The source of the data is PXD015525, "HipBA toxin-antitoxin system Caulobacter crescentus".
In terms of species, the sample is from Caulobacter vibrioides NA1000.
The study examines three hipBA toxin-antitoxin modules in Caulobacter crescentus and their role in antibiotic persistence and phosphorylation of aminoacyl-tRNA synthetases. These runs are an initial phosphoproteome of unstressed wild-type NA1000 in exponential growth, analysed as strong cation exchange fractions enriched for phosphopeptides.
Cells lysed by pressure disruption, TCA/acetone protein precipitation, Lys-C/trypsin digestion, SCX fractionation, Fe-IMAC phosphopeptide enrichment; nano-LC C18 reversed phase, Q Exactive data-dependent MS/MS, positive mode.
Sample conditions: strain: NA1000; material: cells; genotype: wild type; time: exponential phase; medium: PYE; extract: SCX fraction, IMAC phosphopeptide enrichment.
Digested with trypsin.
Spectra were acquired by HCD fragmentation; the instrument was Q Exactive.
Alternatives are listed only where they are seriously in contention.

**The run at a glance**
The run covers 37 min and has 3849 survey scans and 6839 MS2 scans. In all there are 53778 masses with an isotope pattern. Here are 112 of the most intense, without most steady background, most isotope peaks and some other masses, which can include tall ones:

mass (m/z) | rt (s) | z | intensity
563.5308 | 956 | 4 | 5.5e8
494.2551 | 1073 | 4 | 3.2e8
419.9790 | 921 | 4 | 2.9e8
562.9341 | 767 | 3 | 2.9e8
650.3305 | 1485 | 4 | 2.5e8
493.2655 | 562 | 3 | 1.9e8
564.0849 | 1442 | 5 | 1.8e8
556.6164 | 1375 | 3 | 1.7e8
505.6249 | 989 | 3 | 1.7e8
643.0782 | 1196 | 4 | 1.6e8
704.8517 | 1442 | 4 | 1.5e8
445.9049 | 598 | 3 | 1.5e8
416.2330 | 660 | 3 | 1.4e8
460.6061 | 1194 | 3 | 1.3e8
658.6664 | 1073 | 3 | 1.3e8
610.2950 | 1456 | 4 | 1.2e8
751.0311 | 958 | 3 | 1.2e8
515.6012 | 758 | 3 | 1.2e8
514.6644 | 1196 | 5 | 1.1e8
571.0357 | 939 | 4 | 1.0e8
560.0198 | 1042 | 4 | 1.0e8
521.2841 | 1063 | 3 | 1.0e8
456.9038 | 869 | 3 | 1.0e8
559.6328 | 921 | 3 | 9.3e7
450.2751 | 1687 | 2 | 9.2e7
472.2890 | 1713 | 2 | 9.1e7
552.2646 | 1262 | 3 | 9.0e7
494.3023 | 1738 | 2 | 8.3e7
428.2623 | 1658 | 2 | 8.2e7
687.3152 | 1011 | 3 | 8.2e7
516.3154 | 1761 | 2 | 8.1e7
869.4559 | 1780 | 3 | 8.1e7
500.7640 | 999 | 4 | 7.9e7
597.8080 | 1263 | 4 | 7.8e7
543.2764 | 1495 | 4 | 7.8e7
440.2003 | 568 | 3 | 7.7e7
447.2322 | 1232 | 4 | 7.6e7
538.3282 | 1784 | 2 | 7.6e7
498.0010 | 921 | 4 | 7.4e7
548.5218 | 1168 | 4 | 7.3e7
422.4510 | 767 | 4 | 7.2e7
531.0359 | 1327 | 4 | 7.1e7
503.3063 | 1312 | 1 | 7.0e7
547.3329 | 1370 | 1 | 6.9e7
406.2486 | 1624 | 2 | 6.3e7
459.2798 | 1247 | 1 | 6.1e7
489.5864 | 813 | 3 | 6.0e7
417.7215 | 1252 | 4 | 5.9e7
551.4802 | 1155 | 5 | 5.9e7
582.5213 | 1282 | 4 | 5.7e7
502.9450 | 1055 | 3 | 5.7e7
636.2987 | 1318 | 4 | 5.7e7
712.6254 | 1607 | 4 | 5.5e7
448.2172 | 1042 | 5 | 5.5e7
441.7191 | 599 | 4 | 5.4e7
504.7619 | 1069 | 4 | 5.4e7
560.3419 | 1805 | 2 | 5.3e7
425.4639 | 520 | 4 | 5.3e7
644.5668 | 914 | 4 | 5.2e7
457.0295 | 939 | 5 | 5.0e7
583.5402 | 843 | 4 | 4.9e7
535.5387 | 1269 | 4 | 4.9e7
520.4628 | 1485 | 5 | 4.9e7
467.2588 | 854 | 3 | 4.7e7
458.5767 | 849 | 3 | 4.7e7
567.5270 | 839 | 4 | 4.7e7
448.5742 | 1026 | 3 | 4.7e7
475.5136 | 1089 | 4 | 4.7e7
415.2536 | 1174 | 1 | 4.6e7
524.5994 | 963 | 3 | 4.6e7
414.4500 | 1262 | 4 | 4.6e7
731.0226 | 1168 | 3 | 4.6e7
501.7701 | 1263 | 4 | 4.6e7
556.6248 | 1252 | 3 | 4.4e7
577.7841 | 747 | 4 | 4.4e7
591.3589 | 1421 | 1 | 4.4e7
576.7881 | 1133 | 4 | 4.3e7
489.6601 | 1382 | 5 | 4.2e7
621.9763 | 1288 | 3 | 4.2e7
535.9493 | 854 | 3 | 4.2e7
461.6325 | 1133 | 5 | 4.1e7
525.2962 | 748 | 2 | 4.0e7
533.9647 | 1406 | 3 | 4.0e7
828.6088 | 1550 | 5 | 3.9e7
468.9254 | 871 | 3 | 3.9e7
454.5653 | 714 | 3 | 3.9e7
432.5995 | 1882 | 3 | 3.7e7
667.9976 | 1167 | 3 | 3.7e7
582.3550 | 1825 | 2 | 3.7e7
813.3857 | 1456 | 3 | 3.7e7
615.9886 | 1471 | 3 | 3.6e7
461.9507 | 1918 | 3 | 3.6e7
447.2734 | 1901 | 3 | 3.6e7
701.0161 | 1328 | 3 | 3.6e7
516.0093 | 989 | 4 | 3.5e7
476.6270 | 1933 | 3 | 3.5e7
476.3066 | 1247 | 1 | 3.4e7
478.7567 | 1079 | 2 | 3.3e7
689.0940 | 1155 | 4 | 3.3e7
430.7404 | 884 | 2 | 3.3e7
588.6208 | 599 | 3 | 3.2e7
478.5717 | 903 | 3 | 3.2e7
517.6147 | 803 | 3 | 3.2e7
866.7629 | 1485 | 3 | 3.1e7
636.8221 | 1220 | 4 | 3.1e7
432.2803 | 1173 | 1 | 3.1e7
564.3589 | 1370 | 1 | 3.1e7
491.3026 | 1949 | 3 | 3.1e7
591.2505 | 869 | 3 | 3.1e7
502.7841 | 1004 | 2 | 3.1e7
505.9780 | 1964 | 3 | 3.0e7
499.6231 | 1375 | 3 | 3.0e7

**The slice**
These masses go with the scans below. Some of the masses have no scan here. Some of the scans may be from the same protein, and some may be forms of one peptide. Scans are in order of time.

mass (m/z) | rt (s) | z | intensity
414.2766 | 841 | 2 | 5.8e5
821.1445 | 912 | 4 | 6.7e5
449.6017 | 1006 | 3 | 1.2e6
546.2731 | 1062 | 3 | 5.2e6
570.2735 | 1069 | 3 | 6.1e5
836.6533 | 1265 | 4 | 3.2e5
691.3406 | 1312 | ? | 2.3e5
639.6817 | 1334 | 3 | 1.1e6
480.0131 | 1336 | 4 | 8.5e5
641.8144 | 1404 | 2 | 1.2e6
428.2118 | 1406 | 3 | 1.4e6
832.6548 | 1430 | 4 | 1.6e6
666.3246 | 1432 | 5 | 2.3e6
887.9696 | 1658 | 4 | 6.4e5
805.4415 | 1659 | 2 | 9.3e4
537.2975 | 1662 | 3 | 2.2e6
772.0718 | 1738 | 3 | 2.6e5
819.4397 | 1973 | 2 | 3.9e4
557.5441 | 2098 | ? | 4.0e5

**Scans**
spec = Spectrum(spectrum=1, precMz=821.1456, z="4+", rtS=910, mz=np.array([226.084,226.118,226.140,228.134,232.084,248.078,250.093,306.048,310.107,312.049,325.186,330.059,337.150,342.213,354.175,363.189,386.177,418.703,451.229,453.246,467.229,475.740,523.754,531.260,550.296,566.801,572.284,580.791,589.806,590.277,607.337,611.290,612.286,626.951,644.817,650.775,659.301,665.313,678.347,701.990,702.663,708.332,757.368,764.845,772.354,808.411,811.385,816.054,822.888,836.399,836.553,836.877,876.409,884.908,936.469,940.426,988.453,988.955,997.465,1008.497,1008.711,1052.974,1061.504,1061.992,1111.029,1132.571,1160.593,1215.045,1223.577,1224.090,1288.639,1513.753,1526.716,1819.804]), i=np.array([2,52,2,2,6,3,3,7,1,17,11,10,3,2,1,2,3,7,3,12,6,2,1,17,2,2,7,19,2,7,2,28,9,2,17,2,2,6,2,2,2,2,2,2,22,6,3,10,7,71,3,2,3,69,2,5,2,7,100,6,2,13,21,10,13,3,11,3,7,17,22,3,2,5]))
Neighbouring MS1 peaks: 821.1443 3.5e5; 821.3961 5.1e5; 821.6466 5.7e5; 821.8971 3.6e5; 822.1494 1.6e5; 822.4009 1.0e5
What each peak is: 226.118 (internal-PQ) | 228.134 (internal-QV) | 325.186 (internal-PQV) | 354.175 (internal-QPQ) | 386.177 (b4) | 418.703 (b8++) | 451.229 (internal-PQPQ) | 453.246 (internal-QPQV) | 467.229 (b9++) | 531.260 (b10++) | 550.296 (internal-PQPQV) | 572.284 (b11-NH3++) | 580.791 (b11++) | 590.277 (y16+++) | 611.290 (b6) | 644.817 (b12++) | 659.301 (y12++) | 665.313 (y18+++) | 708.332 (b7) | 757.368 (b14++) | 772.354 (y14++) | 816.054 (y22+++) | 836.399 (b8) | 876.409 (y16-NH3++) | 884.908 (y16++) | 940.426 (y17-NH3++) | 988.453 (y18-H2O++) | 988.955 (y18-NH3++) | 997.465 (y18++) | 1052.974 (y19-NH3++) | 1061.504 (b10) | 1111.029 (b20++) | 1160.593 (b11) | 1223.577 (y22++) | 1288.639 (b12) | 1513.753 (b14) | 1526.716 (y27++)
Ranked matches:
1. GGDRPQPQPQVQPQPQPEQQGGSGWNRGDR 0.90
Source protein: Nickel/cobalt transporter regulator (CCNA_02205, A0A0H3C9T6)

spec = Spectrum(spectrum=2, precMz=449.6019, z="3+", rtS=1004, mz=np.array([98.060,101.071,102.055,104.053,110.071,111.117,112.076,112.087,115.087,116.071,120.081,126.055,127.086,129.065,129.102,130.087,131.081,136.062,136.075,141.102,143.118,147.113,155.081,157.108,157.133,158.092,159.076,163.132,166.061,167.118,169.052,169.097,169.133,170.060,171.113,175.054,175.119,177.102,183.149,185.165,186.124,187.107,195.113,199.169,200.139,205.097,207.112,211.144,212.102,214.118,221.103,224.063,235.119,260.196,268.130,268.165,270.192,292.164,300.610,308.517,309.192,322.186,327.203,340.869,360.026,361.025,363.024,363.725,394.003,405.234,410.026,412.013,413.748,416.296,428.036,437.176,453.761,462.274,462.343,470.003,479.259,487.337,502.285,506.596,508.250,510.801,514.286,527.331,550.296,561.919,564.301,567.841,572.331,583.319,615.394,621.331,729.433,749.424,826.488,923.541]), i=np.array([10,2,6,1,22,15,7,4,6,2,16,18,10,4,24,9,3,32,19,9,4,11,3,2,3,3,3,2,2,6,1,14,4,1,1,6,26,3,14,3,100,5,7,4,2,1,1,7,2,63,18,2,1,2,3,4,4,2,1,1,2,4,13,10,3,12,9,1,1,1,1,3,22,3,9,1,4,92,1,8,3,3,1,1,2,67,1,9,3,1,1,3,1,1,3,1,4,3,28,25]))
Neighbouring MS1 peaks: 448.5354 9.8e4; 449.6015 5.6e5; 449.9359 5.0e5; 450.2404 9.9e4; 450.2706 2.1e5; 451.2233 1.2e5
What each peak is: 101.071 (imm Q) | 112.087 (imm R-NH3) | 157.108 (y1-H2O) | 158.092 (y1-NH3) | 167.118 (internal-PP-CO) | 175.119 (y1) | 183.149 (internal-IP-CO) | 186.124 (a2) | 195.113 (internal-PP) | 200.139 (y3-NH3++) | 211.144 (internal-IP) | 212.102 (internal-PN) | 214.118 (b2) | 292.164 (internal-PPP) | 309.192 (b3-H2O) | 327.203 (b3) | 340.869 (y9+++) | 405.234 (y7-NH3++) | 413.748 (y7++) | 416.296 (y3) | 453.761 (y8-NH3++) | 462.274 (y8++) | 487.337 (y4) | 502.285 (y9-NH3++) | 508.250 (internal-PPNQA) | 510.801 (y9++) | 615.394 (y5) | 621.331 (internal-PPNQAL) | 729.433 (y6) | 826.488 (y7) | 923.541 (y8)
Ranked matches:
1. NVIPPPNQALKR 0.99
Source protein: Metal-dependent hydrolase (CCNA_00695, A0A0H3C7L1)

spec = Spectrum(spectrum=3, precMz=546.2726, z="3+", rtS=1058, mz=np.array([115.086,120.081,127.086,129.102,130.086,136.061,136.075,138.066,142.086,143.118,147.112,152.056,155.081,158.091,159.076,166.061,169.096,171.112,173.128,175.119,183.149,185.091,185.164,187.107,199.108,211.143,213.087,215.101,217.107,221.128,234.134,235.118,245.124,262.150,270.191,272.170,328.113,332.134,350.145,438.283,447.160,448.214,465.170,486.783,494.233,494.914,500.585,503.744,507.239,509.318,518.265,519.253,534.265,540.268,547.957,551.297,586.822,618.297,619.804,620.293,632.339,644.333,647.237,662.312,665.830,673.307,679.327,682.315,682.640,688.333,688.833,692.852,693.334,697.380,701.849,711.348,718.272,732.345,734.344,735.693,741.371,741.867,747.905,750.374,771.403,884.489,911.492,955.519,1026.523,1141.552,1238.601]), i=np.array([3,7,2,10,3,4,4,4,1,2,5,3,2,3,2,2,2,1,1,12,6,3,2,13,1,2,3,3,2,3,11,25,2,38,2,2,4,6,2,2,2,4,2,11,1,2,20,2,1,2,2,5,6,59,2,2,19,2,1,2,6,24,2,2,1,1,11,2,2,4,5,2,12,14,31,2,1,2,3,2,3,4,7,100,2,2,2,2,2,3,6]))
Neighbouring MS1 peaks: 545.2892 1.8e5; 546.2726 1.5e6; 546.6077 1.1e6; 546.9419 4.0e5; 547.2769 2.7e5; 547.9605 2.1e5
What each peak is: 158.091 (y1-NH3) | 175.119 (y1) | 185.091 (internal-PD-CO) | 213.087 (internal-PD) | 217.107 (b2-H2O) | 235.118 (b2) | 245.124 (y2-NH3) | 262.150 (y2) | 270.191 (internal-LR) | 328.113 (internal-PDD) | 332.134 (b3-H2O) | 350.145 (b3) | 447.160 (b4-H2O) | 448.214 (y4) | 465.170 (b4) | 486.783 (y9++) | 494.233 (b9-H2O++) | 500.585 (y14+++) | 519.253 (y5) | 540.268 (prec-H2O+++) | 551.297 (y10++) | 586.822 (y11++) | 632.339 (y6) | 644.333 (y12++) | 647.237 (b6-H2O) | 679.327 (b13-H2O++) | 688.333 (b13++) | 688.833 (b13++ M+1) | 693.334 (y13-NH3++) | 701.849 (y13++) | 718.272 (b7-H2O) | 741.371 (y14-H2O++) | 741.867 (y14-NH3++) | 750.374 (y14++) | 771.403 (y7-NH3) | 884.489 (y8-NH3)
Ranked matches:
1. HPDDAEALRLAGESR 0.99
Source protein: MA superfamily peptidase (CCNA_01121, A0A0H3C5N3)

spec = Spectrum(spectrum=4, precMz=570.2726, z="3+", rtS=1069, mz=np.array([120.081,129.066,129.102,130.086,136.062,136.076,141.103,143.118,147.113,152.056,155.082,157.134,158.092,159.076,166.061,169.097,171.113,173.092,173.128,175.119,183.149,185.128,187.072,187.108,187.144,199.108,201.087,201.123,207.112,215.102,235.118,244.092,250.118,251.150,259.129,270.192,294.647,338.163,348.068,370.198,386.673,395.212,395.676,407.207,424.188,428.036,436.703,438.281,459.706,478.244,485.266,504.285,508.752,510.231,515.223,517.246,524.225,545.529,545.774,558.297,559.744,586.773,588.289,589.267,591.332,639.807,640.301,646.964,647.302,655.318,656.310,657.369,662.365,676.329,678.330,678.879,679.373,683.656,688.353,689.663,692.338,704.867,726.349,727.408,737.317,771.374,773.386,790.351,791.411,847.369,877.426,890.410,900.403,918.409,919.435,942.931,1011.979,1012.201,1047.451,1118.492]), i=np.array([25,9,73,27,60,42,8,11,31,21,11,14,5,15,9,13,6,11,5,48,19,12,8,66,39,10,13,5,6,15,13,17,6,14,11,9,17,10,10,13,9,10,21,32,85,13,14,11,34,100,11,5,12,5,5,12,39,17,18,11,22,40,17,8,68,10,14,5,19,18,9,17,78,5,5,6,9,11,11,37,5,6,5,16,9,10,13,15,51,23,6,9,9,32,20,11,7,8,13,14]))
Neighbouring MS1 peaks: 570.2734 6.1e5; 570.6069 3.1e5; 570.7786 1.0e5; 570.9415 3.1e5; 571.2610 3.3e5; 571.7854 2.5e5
What each peak is: 129.066 (internal-GA) | 155.082 (internal-AT-H2O) | 157.134 (internal-AL-CO) | 158.092 (y1-NH3) | 159.076 (internal-AS) | 173.092 (internal-AT) | 175.119 (y1) | 185.128 (internal-AL) | 201.087 (internal-EA) | 244.092 (internal-DGA) | 251.150 (b2) | 259.129 (b4++) | 294.647 (b5++) | 338.163 (b6++) | 370.198 (b3-H2O) | 386.673 (b7-H2O++) | 395.676 (b7++) | 407.207 (y3) | 424.188 (b8++) | 459.706 (b9++) | 478.244 (y4) | 508.752 (y10-H2O++) | 515.223 (b10-H2O++) | 517.246 (b4) | 524.225 (b10++) | 559.744 (b11++) | 588.289 (b5) | 591.332 (y5) | 662.365 (y6) | 773.386 (y7-H2O) | 790.351 (b7) | 791.411 (y7) | 847.369 (b8) | 890.410 (a9) | 900.403 (b9-H2O) | 918.409 (b9) | 1047.451 (b10) | 1118.492 (b11)
Ranked matches:
1. HIHEASDGAEALATMR 0.99
Source protein: Two-component receiver protein CleE (cleE, A0A0H3CCP9)

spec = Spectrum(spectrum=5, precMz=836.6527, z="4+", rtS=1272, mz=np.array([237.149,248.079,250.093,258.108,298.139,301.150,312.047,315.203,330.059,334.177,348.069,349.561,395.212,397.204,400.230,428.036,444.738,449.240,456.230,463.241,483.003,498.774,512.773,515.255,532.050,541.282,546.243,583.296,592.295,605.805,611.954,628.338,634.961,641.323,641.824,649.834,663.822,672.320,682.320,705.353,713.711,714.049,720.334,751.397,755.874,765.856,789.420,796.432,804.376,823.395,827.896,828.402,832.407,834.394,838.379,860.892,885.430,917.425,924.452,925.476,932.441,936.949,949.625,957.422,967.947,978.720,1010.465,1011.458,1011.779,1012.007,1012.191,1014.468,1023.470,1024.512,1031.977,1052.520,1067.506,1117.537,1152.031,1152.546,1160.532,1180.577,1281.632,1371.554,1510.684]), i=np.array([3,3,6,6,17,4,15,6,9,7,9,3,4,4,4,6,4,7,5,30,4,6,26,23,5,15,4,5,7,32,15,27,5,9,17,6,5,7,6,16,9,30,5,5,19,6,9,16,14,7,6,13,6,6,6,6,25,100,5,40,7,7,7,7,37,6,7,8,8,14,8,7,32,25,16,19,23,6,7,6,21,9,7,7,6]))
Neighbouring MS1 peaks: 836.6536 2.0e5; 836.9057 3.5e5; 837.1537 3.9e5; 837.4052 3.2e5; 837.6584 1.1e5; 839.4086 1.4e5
What each peak is: 258.108 (internal-GEA) | 298.139 (internal-PAE) | 301.150 (internal-AQT) | 315.203 (y3) | 397.204 (internal-DLPA) | 400.230 (b3) | 463.241 (b8++) | 512.773 (b9++) | 515.255 (b4) | 541.282 (b10++) | 605.805 (b11++) | 611.954 (y16+++) | 628.338 (b5) | 641.323 (b12++) | 705.353 (b13++) | 755.874 (b14++) | 796.432 (b7) | 832.407 (prec-NH3++++) | 885.430 (y16-CH4SO++) | 917.425 (y16++) | 925.476 (b8) | 932.441 (y8-H2O) | 967.947 (y17++) | 1010.465 (b27+++) | 1023.470 (y18-NH3++) | 1031.977 (y18++) | 1067.506 (y19++) | 1152.031 (y21-NH3++) | 1160.532 (y21++) | 1281.632 (b12)
Ranked matches:
1. RKDDLPAEVGEAQTPNLSDDEISNM[+15.9949]MRPAK 0.50
2. RKDDLPAEVGEAQTPNLSDDEISNMM[+15.9949]RPAK 0.35
Source protein: Single domain receiver protein CleA (cleA, A0A0H3C5X2)

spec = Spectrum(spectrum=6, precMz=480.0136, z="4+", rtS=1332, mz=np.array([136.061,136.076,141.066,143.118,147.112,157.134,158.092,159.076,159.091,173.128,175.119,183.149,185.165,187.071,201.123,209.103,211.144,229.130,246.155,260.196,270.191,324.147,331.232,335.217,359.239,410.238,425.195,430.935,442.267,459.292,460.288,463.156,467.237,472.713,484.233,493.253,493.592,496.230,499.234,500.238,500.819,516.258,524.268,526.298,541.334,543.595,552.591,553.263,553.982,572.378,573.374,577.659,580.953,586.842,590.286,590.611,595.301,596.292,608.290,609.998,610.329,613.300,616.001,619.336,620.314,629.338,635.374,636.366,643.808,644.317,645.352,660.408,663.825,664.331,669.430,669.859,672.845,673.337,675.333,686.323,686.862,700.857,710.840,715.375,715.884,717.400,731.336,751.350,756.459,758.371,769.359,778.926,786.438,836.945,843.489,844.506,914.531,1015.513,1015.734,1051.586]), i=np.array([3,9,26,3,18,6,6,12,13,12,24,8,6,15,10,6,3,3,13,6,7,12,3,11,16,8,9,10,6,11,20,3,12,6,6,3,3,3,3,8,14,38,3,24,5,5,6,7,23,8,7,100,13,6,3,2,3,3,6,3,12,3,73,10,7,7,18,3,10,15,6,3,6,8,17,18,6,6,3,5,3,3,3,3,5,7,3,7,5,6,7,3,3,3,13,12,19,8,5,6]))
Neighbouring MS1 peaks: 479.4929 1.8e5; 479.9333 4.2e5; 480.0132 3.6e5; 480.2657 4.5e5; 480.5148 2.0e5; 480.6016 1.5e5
What each peak is: 136.076 (imm Y) | 158.092 (y1-NH3) | 159.076 (a2) | 173.128 (internal-SL-CO) | 175.119 (y1) | 187.071 (b2) | 201.123 (internal-SL) | 229.130 (y2-NH3) | 246.155 (y2) | 270.191 (internal-RL) | 359.239 (y3) | 460.288 (y4) | 467.237 (b5-H2O) | 500.819 (y9++) | 553.982 (y15+++) | 573.374 (y5) | 577.659 (y16+++) | 586.842 (y11++) | 610.329 (internal-PGDRLA) | 616.001 (y17+++) | 620.314 (b12-H2O++) | 635.374 (y12++) | 660.408 (y6) | 663.825 (b13-H2O++) | 664.331 (b13-NH3++) | 672.845 (b13++) | 786.438 (y14-NH3++)
Ranked matches:
1. ADAARYPGDRLASLTLAR 0.99
Source protein: MA superfamily peptidase (CCNA_01121, A0A0H3C5N3)

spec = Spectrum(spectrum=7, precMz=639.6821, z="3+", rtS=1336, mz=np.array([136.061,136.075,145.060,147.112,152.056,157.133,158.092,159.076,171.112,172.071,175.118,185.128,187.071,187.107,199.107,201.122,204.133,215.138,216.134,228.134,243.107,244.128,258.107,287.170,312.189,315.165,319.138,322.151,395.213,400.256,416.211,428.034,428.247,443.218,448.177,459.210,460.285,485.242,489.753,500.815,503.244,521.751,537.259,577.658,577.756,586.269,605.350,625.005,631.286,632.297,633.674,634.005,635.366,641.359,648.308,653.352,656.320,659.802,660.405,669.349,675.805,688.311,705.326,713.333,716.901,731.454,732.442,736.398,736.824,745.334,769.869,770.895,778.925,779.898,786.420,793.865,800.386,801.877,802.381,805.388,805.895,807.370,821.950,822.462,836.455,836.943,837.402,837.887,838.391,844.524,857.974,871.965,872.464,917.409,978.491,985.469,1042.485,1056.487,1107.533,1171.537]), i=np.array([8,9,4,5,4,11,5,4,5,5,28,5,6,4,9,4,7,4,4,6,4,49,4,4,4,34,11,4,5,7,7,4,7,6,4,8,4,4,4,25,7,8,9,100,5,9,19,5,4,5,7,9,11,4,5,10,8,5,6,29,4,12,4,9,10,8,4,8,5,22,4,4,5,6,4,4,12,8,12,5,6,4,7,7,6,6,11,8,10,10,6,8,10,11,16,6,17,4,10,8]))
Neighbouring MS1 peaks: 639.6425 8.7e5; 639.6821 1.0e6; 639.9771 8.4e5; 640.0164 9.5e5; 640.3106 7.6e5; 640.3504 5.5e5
The same neutral mass as scan 6, in a different charge state and at about the same time. Shared peaks include scan 6's b2, y1, y4, y6, y9++, y12++ and y16+++.
What each peak is: 136.075 (imm Y) | 158.092 (y1-NH3) | 159.076 (a2) | 175.118 (y1) | 187.071 (b2) | 258.107 (b3) | 459.210 (b9++) | 460.285 (y4) | 485.242 (b5) | 500.815 (y9++) | 537.259 (b10++) | 577.658 (y16+++) | 631.286 (b6-NH3) | 633.674 (prec-H2O+++) | 634.005 (prec-NH3+++) | 635.366 (y12++) | 648.308 (b6) | 660.405 (y6) | 716.901 (y13++) | 770.895 (b15-H2O++) | 779.898 (b15++) | 802.381 (b8) | 821.950 (y15-NH3++) | 844.524 (y8) | 871.965 (b17++) | 872.464 (b17++ M+1) | 917.409 (b9) | 1056.487 (b10-NH3)
Ranked matches:
1. ADAARYPGDRLASLTLAR 0.99
Source protein: MA superfamily peptidase (CCNA_01121, A0A0H3C5N3)
Further peaks fit a co-eluting peptide: SGVAINGFEGGQM[+15.9949]PLHMR (3+), giving 145.060 (b2) | 244.128 (b3) | 315.165 (b4) | 428.247 (b5) | 443.218 (y3) | 653.352 (y5) | 800.386 (y6) | 985.469 (y8) | 1042.485 (y9) | 1171.537 (y10)

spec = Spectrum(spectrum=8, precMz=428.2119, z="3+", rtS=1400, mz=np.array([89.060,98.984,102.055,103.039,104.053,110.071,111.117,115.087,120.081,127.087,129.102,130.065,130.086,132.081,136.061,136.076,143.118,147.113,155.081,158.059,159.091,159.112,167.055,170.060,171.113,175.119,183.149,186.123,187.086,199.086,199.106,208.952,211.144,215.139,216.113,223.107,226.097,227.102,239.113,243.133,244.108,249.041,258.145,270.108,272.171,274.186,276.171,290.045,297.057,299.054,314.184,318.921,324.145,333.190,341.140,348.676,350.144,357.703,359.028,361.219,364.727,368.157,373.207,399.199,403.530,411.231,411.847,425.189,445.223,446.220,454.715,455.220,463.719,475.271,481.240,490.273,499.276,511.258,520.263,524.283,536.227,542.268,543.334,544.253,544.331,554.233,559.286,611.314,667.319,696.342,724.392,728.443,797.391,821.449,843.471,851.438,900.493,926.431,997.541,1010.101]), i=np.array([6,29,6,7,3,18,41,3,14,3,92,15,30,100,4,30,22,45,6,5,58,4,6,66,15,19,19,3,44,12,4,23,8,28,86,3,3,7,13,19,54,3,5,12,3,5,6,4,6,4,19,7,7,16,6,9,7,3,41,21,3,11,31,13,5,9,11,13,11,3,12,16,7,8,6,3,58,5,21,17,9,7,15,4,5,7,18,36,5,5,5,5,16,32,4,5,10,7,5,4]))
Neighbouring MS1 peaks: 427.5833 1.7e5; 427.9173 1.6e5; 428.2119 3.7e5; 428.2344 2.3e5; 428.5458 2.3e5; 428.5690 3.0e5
What each peak is: 102.055 (imm E) | 110.071 (imm H) | 129.102 (y1-H2O) | 130.086 (y1-NH3) | 147.113 (y1) | 159.091 (imm W) | 216.113 (a2) | 226.097 (b2-H2O) | 244.108 (b2) | 258.145 (y2-H2O) | 348.676 (y5++) | 350.144 (internal-ETH-H2O) | 368.157 (internal-ETH) | 373.207 (y3) | 399.199 (y6++) | 425.189 (internal-THW) | 454.715 (y7-H2O++) | 463.719 (y7++) | 481.240 (internal-IETH) | 511.258 (y8-H2O++) | 520.263 (y8++) | 554.233 (internal-ETHW) | 559.286 (y4) | 696.342 (y5) | 797.391 (y6) | 926.431 (y7)
Ranked matches:
1. GWIETHWPEK 0.99
Source protein: Metal-dependent hydrolase (CCNA_00695, A0A0H3C7L1)
Further peaks fit a co-eluting peptide: WFKPISYSVR (3+), giving 175.119 (y1) | 274.186 (y2) | 361.219 (y3) | 524.283 (y4) | 611.314 (y5) | 724.392 (y6) | 821.449 (y7)

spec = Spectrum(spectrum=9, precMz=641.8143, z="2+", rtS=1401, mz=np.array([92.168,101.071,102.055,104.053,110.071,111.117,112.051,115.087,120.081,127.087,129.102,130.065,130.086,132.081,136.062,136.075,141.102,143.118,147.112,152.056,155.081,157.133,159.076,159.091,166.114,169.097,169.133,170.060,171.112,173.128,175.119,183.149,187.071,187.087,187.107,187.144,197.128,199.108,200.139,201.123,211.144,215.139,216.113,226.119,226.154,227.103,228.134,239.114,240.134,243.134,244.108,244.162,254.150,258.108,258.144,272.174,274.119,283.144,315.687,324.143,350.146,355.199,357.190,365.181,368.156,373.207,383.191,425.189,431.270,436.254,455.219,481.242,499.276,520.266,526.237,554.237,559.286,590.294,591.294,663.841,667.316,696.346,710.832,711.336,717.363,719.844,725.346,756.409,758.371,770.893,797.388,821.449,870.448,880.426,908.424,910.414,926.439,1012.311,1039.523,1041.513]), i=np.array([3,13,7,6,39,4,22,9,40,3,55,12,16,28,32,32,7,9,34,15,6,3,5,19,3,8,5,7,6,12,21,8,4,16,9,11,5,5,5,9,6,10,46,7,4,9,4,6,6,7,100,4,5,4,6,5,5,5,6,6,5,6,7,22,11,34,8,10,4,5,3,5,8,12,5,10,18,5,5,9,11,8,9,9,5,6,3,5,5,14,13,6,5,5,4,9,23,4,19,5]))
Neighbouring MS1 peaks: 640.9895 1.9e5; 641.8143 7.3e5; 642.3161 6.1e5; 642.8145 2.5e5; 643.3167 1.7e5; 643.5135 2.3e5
The same neutral mass as scan 8, in a different charge state and at about the same time. The peaks in common include scan 8's b2, y1, y3, y4, y5, y6, y7 and y8++.
What each peak is: 102.055 (imm E) | 110.071 (imm H) | 129.102 (y1-H2O) | 130.086 (y1-NH3) | 147.112 (y1) | 159.091 (imm W) | 216.113 (a2) | 244.108 (b2) | 258.144 (y2-H2O) | 350.146 (internal-ETH-H2O) | 355.199 (y3-H2O) | 357.190 (b3) | 368.156 (internal-ETH) | 373.207 (y3) | 425.189 (internal-THW) | 481.242 (internal-IETH) | 520.266 (y8++) | 554.237 (internal-ETHW) | 559.286 (y4) | 696.346 (y5) | 797.388 (y6) | 908.424 (y7-H2O) | 910.414 (b7) | 926.439 (y7) | 1039.523 (y8)
Ranked matches:
1. GWIETHWPEK 0.99
Source protein: Metal-dependent hydrolase (CCNA_00695, A0A0H3C7L1)

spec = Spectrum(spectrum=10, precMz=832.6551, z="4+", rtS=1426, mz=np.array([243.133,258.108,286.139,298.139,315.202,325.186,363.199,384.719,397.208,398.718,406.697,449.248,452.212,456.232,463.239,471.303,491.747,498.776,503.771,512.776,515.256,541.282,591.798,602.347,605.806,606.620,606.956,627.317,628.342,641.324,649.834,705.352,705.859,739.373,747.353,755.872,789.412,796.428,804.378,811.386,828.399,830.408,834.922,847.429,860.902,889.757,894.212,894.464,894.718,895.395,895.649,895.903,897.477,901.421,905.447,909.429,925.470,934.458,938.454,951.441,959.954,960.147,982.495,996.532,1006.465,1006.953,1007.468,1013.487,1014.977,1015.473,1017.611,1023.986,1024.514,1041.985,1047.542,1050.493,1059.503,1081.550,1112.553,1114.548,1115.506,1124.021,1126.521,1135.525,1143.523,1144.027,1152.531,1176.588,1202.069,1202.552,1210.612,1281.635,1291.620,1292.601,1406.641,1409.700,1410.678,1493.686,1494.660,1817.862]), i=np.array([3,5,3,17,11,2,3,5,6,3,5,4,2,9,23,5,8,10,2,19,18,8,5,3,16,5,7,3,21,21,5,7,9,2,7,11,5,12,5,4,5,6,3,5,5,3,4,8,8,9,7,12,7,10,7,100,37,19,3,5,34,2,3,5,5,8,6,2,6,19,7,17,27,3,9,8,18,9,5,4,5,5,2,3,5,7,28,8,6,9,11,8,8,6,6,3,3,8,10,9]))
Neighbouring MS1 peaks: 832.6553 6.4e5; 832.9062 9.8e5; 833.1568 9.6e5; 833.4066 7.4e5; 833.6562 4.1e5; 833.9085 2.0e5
What each peak is: 243.133 (internal-EI) | 258.108 (internal-GEA) | 286.139 (internal-EVG) | 298.139 (internal-PAE) | 315.202 (y3) | 325.186 (internal-PNL) | 363.199 (b6++) | 397.208 (internal-DLPA) | 398.718 (b7++) | 463.239 (b8++) | 471.303 (y4) | 503.771 (b9-H2O++) | 512.776 (b9++) | 515.256 (b4) | 541.282 (b10++) | 602.347 (y5) | 605.806 (b11++) | 606.620 (y16+++) | 606.956 (y16+++ M+1) | 628.342 (b5) | 641.324 (b12++) | 705.352 (b13++) | 705.859 (b13++ M+1) | 755.872 (b14++) | 796.428 (b7) | 828.399 (prec-NH3++++) | 830.408 (y7-NH3) | 847.429 (y7) | 860.902 (y15++) | 897.477 (a8) | 909.429 (y16++) | 925.470 (b8) | 934.458 (y8) | 938.454 (y26+++) | 951.441 (y17-NH3++) | 959.954 (y17++) | 1014.977 (y18-H2O++) | 1015.473 (y18-NH3++) | 1023.986 (y18++) | 1047.542 (y9) | 1050.493 (y19-H2O++) | 1059.503 (y19++) | 1081.550 (b10) | 1115.506 (y20-NH3++) | 1124.021 (y20++) | 1143.523 (y21-H2O++) | 1144.027 (y21-NH3++) | 1152.531 (y21++) | 1176.588 (y10) | 1202.069 (y22++) | 1210.612 (b11) | 1281.635 (b12) | 1291.620 (y11) | 1406.641 (y12) | 1409.700 (b13) | 1493.686 (y13) | 1817.862 (y16)
Ranked matches:
1. RKDDLPAEVGEAQTPNLSDDEISNMMRPAK 0.99
Source protein: Single domain receiver protein CleA (cleA, A0A0H3C5X2)

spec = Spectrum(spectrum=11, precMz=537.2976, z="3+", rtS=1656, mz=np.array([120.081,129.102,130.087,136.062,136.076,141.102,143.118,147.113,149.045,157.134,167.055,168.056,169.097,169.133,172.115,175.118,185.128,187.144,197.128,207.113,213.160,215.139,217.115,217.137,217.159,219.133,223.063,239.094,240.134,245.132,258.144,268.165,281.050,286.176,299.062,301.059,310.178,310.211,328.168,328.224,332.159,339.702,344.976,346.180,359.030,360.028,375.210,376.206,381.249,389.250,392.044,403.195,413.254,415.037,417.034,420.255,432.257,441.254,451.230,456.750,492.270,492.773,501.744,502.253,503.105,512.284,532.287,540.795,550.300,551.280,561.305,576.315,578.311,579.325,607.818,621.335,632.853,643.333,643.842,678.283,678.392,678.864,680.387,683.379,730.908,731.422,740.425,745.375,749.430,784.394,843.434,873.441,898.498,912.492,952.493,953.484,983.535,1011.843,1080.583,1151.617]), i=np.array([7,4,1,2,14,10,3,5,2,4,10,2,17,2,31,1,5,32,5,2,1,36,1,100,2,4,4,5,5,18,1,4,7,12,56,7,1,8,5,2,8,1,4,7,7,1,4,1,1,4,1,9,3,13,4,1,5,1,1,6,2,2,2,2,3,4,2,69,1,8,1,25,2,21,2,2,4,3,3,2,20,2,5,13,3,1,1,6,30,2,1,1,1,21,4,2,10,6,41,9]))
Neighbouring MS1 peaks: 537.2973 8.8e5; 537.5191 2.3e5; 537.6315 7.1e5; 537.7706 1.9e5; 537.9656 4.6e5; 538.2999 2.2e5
What each peak is: 120.081 (imm F) | 129.102 (y1-H2O) | 130.087 (y1-NH3) | 136.076 (imm Y) | 141.102 (internal-AP-CO) | 147.113 (y1) | 157.134 (internal-LA-CO) | 169.097 (internal-AP) | 185.128 (internal-LA) | 187.144 (internal-LT-CO) | 197.128 (internal-LT-H2O) | 215.139 (internal-LT) | 217.137 (a2) | 240.134 (internal-APA) | 245.132 (b2) | 258.144 (y2-H2O) | 268.165 (internal-TLA-H2O) | 286.176 (internal-TLA) | 310.211 (internal-LTL-H2O) | 328.168 (b3-H2O) | 328.224 (internal-LTL) | 332.159 (internal-PAY) | 339.702 (y5++) | 346.180 (b3) | 403.195 (internal-APAY) | 432.257 (y3) | 441.254 (b4-H2O) | 456.750 (y7++) | 492.270 (y8++) | 492.773 (y8++ M+1) | 532.287 (y9-NH3++) | 540.795 (y9++) | 576.315 (y10++) | 579.325 (y4) | 632.853 (y11++) | 678.392 (y5) | 680.387 (b7-H2O) | 683.379 (y12++) | 731.422 (y6-H2O) | 749.430 (y6) | 912.492 (y7) | 983.535 (y8) | 1080.583 (y9) | 1151.617 (y10)
Ranked matches:
1. MLTLAPAYAVFREK 0.99
Source protein: Metal-dependent hydrolase (CCNA_00695, A0A0H3C7L1)

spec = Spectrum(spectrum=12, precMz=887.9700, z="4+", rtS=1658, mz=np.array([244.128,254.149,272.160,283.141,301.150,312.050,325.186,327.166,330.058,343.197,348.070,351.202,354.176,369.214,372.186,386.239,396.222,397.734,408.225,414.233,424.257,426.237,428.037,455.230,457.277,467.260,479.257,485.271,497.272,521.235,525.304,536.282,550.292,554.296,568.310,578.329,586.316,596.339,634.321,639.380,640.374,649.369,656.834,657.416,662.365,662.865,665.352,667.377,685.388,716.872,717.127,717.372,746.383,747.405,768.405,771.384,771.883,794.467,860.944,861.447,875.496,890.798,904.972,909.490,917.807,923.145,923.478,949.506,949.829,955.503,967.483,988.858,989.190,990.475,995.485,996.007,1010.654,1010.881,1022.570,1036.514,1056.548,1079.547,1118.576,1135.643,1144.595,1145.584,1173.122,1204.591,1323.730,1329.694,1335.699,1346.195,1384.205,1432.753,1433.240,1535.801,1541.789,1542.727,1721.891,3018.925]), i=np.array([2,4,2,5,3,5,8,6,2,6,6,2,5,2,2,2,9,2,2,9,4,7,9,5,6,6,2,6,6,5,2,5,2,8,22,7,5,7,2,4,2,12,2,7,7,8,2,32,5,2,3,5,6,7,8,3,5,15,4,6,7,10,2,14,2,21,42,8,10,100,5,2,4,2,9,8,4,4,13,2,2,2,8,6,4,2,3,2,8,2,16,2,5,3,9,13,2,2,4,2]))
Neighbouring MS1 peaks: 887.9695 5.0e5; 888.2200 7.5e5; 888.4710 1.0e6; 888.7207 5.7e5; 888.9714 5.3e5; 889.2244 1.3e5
What each peak is: 244.128 (internal-TAA) | 254.149 (internal-GIT-H2O) | 272.160 (internal-GIT) | 283.141 (internal-GQP) | 325.186 (b4-H2O) | 343.197 (b4) | 369.214 (internal-ATVP) | 386.239 (a5) | 396.222 (b5-H2O) | 397.734 (y7++) | 414.233 (b5) | 457.277 (a6) | 467.260 (b6-H2O) | 485.271 (b6) | 521.235 (internal-PPPGGD) | 568.310 (b7-H2O) | 586.316 (b7) | 640.374 (y6-NH3) | 657.416 (y6) | 662.365 (y12++) | 662.865 (y12++ M+1) | 667.377 (b8-H2O) | 685.388 (b8) | 768.405 (y14++) | 794.467 (y7) | 860.944 (y16++) | 861.447 (y16++ M+1) | 890.798 (y26+++) | 909.490 (y8) | 923.145 (y27+++) | 923.478 (y27+++ M+1) | 955.503 (y28+++) | 995.485 (y19++) | 1022.570 (y9) | 1135.643 (y10) | 1323.730 (y12) | 1335.699 (y26++) | 1384.205 (y27++) | 1432.753 (y28++) | 1535.801 (y14)
Ranked matches:
1. AGITAATVPPPGGDILKGPDGQPDGMLIDHAQALVR 0.90
Source protein: Metal-dependent hydrolase (CCNA_00695, A0A0H3C7L1)

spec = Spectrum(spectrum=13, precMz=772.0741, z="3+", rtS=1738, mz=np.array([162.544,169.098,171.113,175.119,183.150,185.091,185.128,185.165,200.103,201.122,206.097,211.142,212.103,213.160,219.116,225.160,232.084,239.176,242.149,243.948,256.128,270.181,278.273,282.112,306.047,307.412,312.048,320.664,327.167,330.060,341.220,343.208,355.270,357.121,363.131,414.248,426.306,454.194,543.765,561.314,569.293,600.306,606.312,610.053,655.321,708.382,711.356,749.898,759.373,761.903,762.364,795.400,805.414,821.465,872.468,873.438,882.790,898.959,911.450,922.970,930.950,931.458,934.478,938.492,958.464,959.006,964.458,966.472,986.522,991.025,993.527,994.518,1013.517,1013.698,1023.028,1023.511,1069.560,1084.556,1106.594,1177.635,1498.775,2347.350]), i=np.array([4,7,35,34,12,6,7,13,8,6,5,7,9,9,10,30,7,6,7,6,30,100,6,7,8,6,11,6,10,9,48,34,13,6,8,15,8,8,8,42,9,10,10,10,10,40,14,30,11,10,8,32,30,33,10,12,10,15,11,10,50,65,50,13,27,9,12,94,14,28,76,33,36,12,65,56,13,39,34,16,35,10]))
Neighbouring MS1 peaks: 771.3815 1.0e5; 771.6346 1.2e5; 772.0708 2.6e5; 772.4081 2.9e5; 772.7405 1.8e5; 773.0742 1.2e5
What each peak is: 169.098 (internal-AP) | 171.113 (b2) | 175.119 (y1) | 185.091 (internal-PS) | 185.128 (internal-IA) | 185.165 (internal-VI-CO) | 213.160 (internal-VI) | 242.149 (internal-AIG) | 270.181 (b3) | 341.220 (internal-GVIA) | 343.208 (y3) | 363.131 (internal-SM[+15.9949]Q) | 414.248 (y4) | 561.314 (y5) | 569.293 (b11++) | 708.382 (y6) | 749.898 (y14++) | 795.400 (b16-NH3++) | 805.414 (y15-NH3++) | 821.465 (y7) | 898.959 (y17-CH4SO++) | 930.950 (y17++) | 931.458 (y17++ M+1) | 934.478 (y18-CH4SO++) | 966.472 (y18++) | 993.527 (y9) | 1023.028 (y19++) | 1106.594 (y10) | 1177.635 (y11) | 1498.775 (y14)
Ranked matches:
1. LGVIASM[+15.9949]QPSHAIGDLFFAPAR 0.99
Source protein: Metal-dependent hydrolase (CCNA_00695, A0A0H3C7L1)

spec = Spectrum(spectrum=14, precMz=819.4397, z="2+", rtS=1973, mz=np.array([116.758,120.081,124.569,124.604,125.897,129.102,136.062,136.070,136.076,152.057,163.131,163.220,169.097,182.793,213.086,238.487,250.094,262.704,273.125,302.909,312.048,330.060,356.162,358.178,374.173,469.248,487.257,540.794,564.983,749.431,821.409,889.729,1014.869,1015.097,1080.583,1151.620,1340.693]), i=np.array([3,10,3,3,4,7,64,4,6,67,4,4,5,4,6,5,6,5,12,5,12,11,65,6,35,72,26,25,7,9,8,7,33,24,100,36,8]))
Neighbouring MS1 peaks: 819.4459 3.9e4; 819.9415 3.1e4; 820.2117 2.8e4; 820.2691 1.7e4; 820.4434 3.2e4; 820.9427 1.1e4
What each peak is: 120.081 (imm F) | 129.102 (y1-H2O) | 136.076 (imm Y) | 169.097 (internal-AP) | 273.125 (b2) | 356.162 (b3-H2O) | 374.173 (b3) | 469.248 (b4-H2O) | 487.257 (b4) | 540.794 (y9++) | 749.431 (y6) | 1080.583 (y9) | 1151.620 (y10)
Ranked matches:
1. [+27.9949]-MLTLAPAYAVFREK 0.35
Source protein: Metal-dependent hydrolase (CCNA_00695, A0A0H3C7L1), if the peptide is right

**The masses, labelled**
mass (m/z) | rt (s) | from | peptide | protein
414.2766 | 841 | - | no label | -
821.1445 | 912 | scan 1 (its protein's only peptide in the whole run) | GGDRPQPQPQVQPQPQPEQQGGSGWNRGDR | Nickel/cobalt transporter regulator (A0A0H3C9T6) (rests on one peptide)
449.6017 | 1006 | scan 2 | NVIPPPNQALKR | Metal-dependent hydrolase (A0A0H3C7L1)
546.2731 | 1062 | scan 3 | HPDDAEALRLAGESR | MA superfamily peptidase (A0A0H3C5N3)
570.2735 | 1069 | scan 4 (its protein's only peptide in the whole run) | HIHEASDGAEALATMR | cleE (rests on one peptide)
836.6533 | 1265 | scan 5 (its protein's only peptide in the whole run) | RKDDLPAEVGEAQTPNLSDDEISNM[+15.9949]MRPAK (site uncertain) | cleA (rests on one peptide)
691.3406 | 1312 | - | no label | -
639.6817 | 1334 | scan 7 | ADAARYPGDRLASLTLAR | MA superfamily peptidase (A0A0H3C5N3)
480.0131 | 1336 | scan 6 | ADAARYPGDRLASLTLAR | MA superfamily peptidase (A0A0H3C5N3)
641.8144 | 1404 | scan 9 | GWIETHWPEK | Metal-dependent hydrolase (A0A0H3C7L1)
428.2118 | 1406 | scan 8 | GWIETHWPEK | Metal-dependent hydrolase (A0A0H3C7L1)
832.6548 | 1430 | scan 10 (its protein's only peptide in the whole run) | RKDDLPAEVGEAQTPNLSDDEISNMMRPAK | cleA (rests on one peptide)
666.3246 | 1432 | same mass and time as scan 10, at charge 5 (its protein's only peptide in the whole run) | RKDDLPAEVGEAQTPNLSDDEISNMMRPAK | cleA (rests on one peptide)
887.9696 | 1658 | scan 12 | AGITAATVPPPGGDILKGPDGQPDGMLIDHAQALVR | Metal-dependent hydrolase (A0A0H3C7L1)
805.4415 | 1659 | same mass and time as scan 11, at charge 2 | MLTLAPAYAVFREK | Metal-dependent hydrolase (A0A0H3C7L1)
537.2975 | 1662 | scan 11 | MLTLAPAYAVFREK | Metal-dependent hydrolase (A0A0H3C7L1)
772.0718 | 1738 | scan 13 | LGVIASM[+15.9949]QPSHAIGDLFFAPAR | Metal-dependent hydrolase (A0A0H3C7L1)
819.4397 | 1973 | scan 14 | [+27.9949]-MLTLAPAYAVFREK (only a guess) | Metal-dependent hydrolase (A0A0H3C7L1), if the peptide is right
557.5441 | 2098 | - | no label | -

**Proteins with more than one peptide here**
- Scans 2, 8, 9, 11, 12 and 13: 5 peptides of Metal-dependent hydrolase (CCNA_00695, A0A0H3C7L1). These scans cover residues 129-138, 175-222, 394-415 and 485-498 of its 544 residues. Scan 14 may belong here too.
- Scans 3, 6 and 7: 2 peptides of MA superfamily peptidase (CCNA_01121, A0A0H3C5N3). These scans cover residues 324-341 and 363-377 of its 504 residues.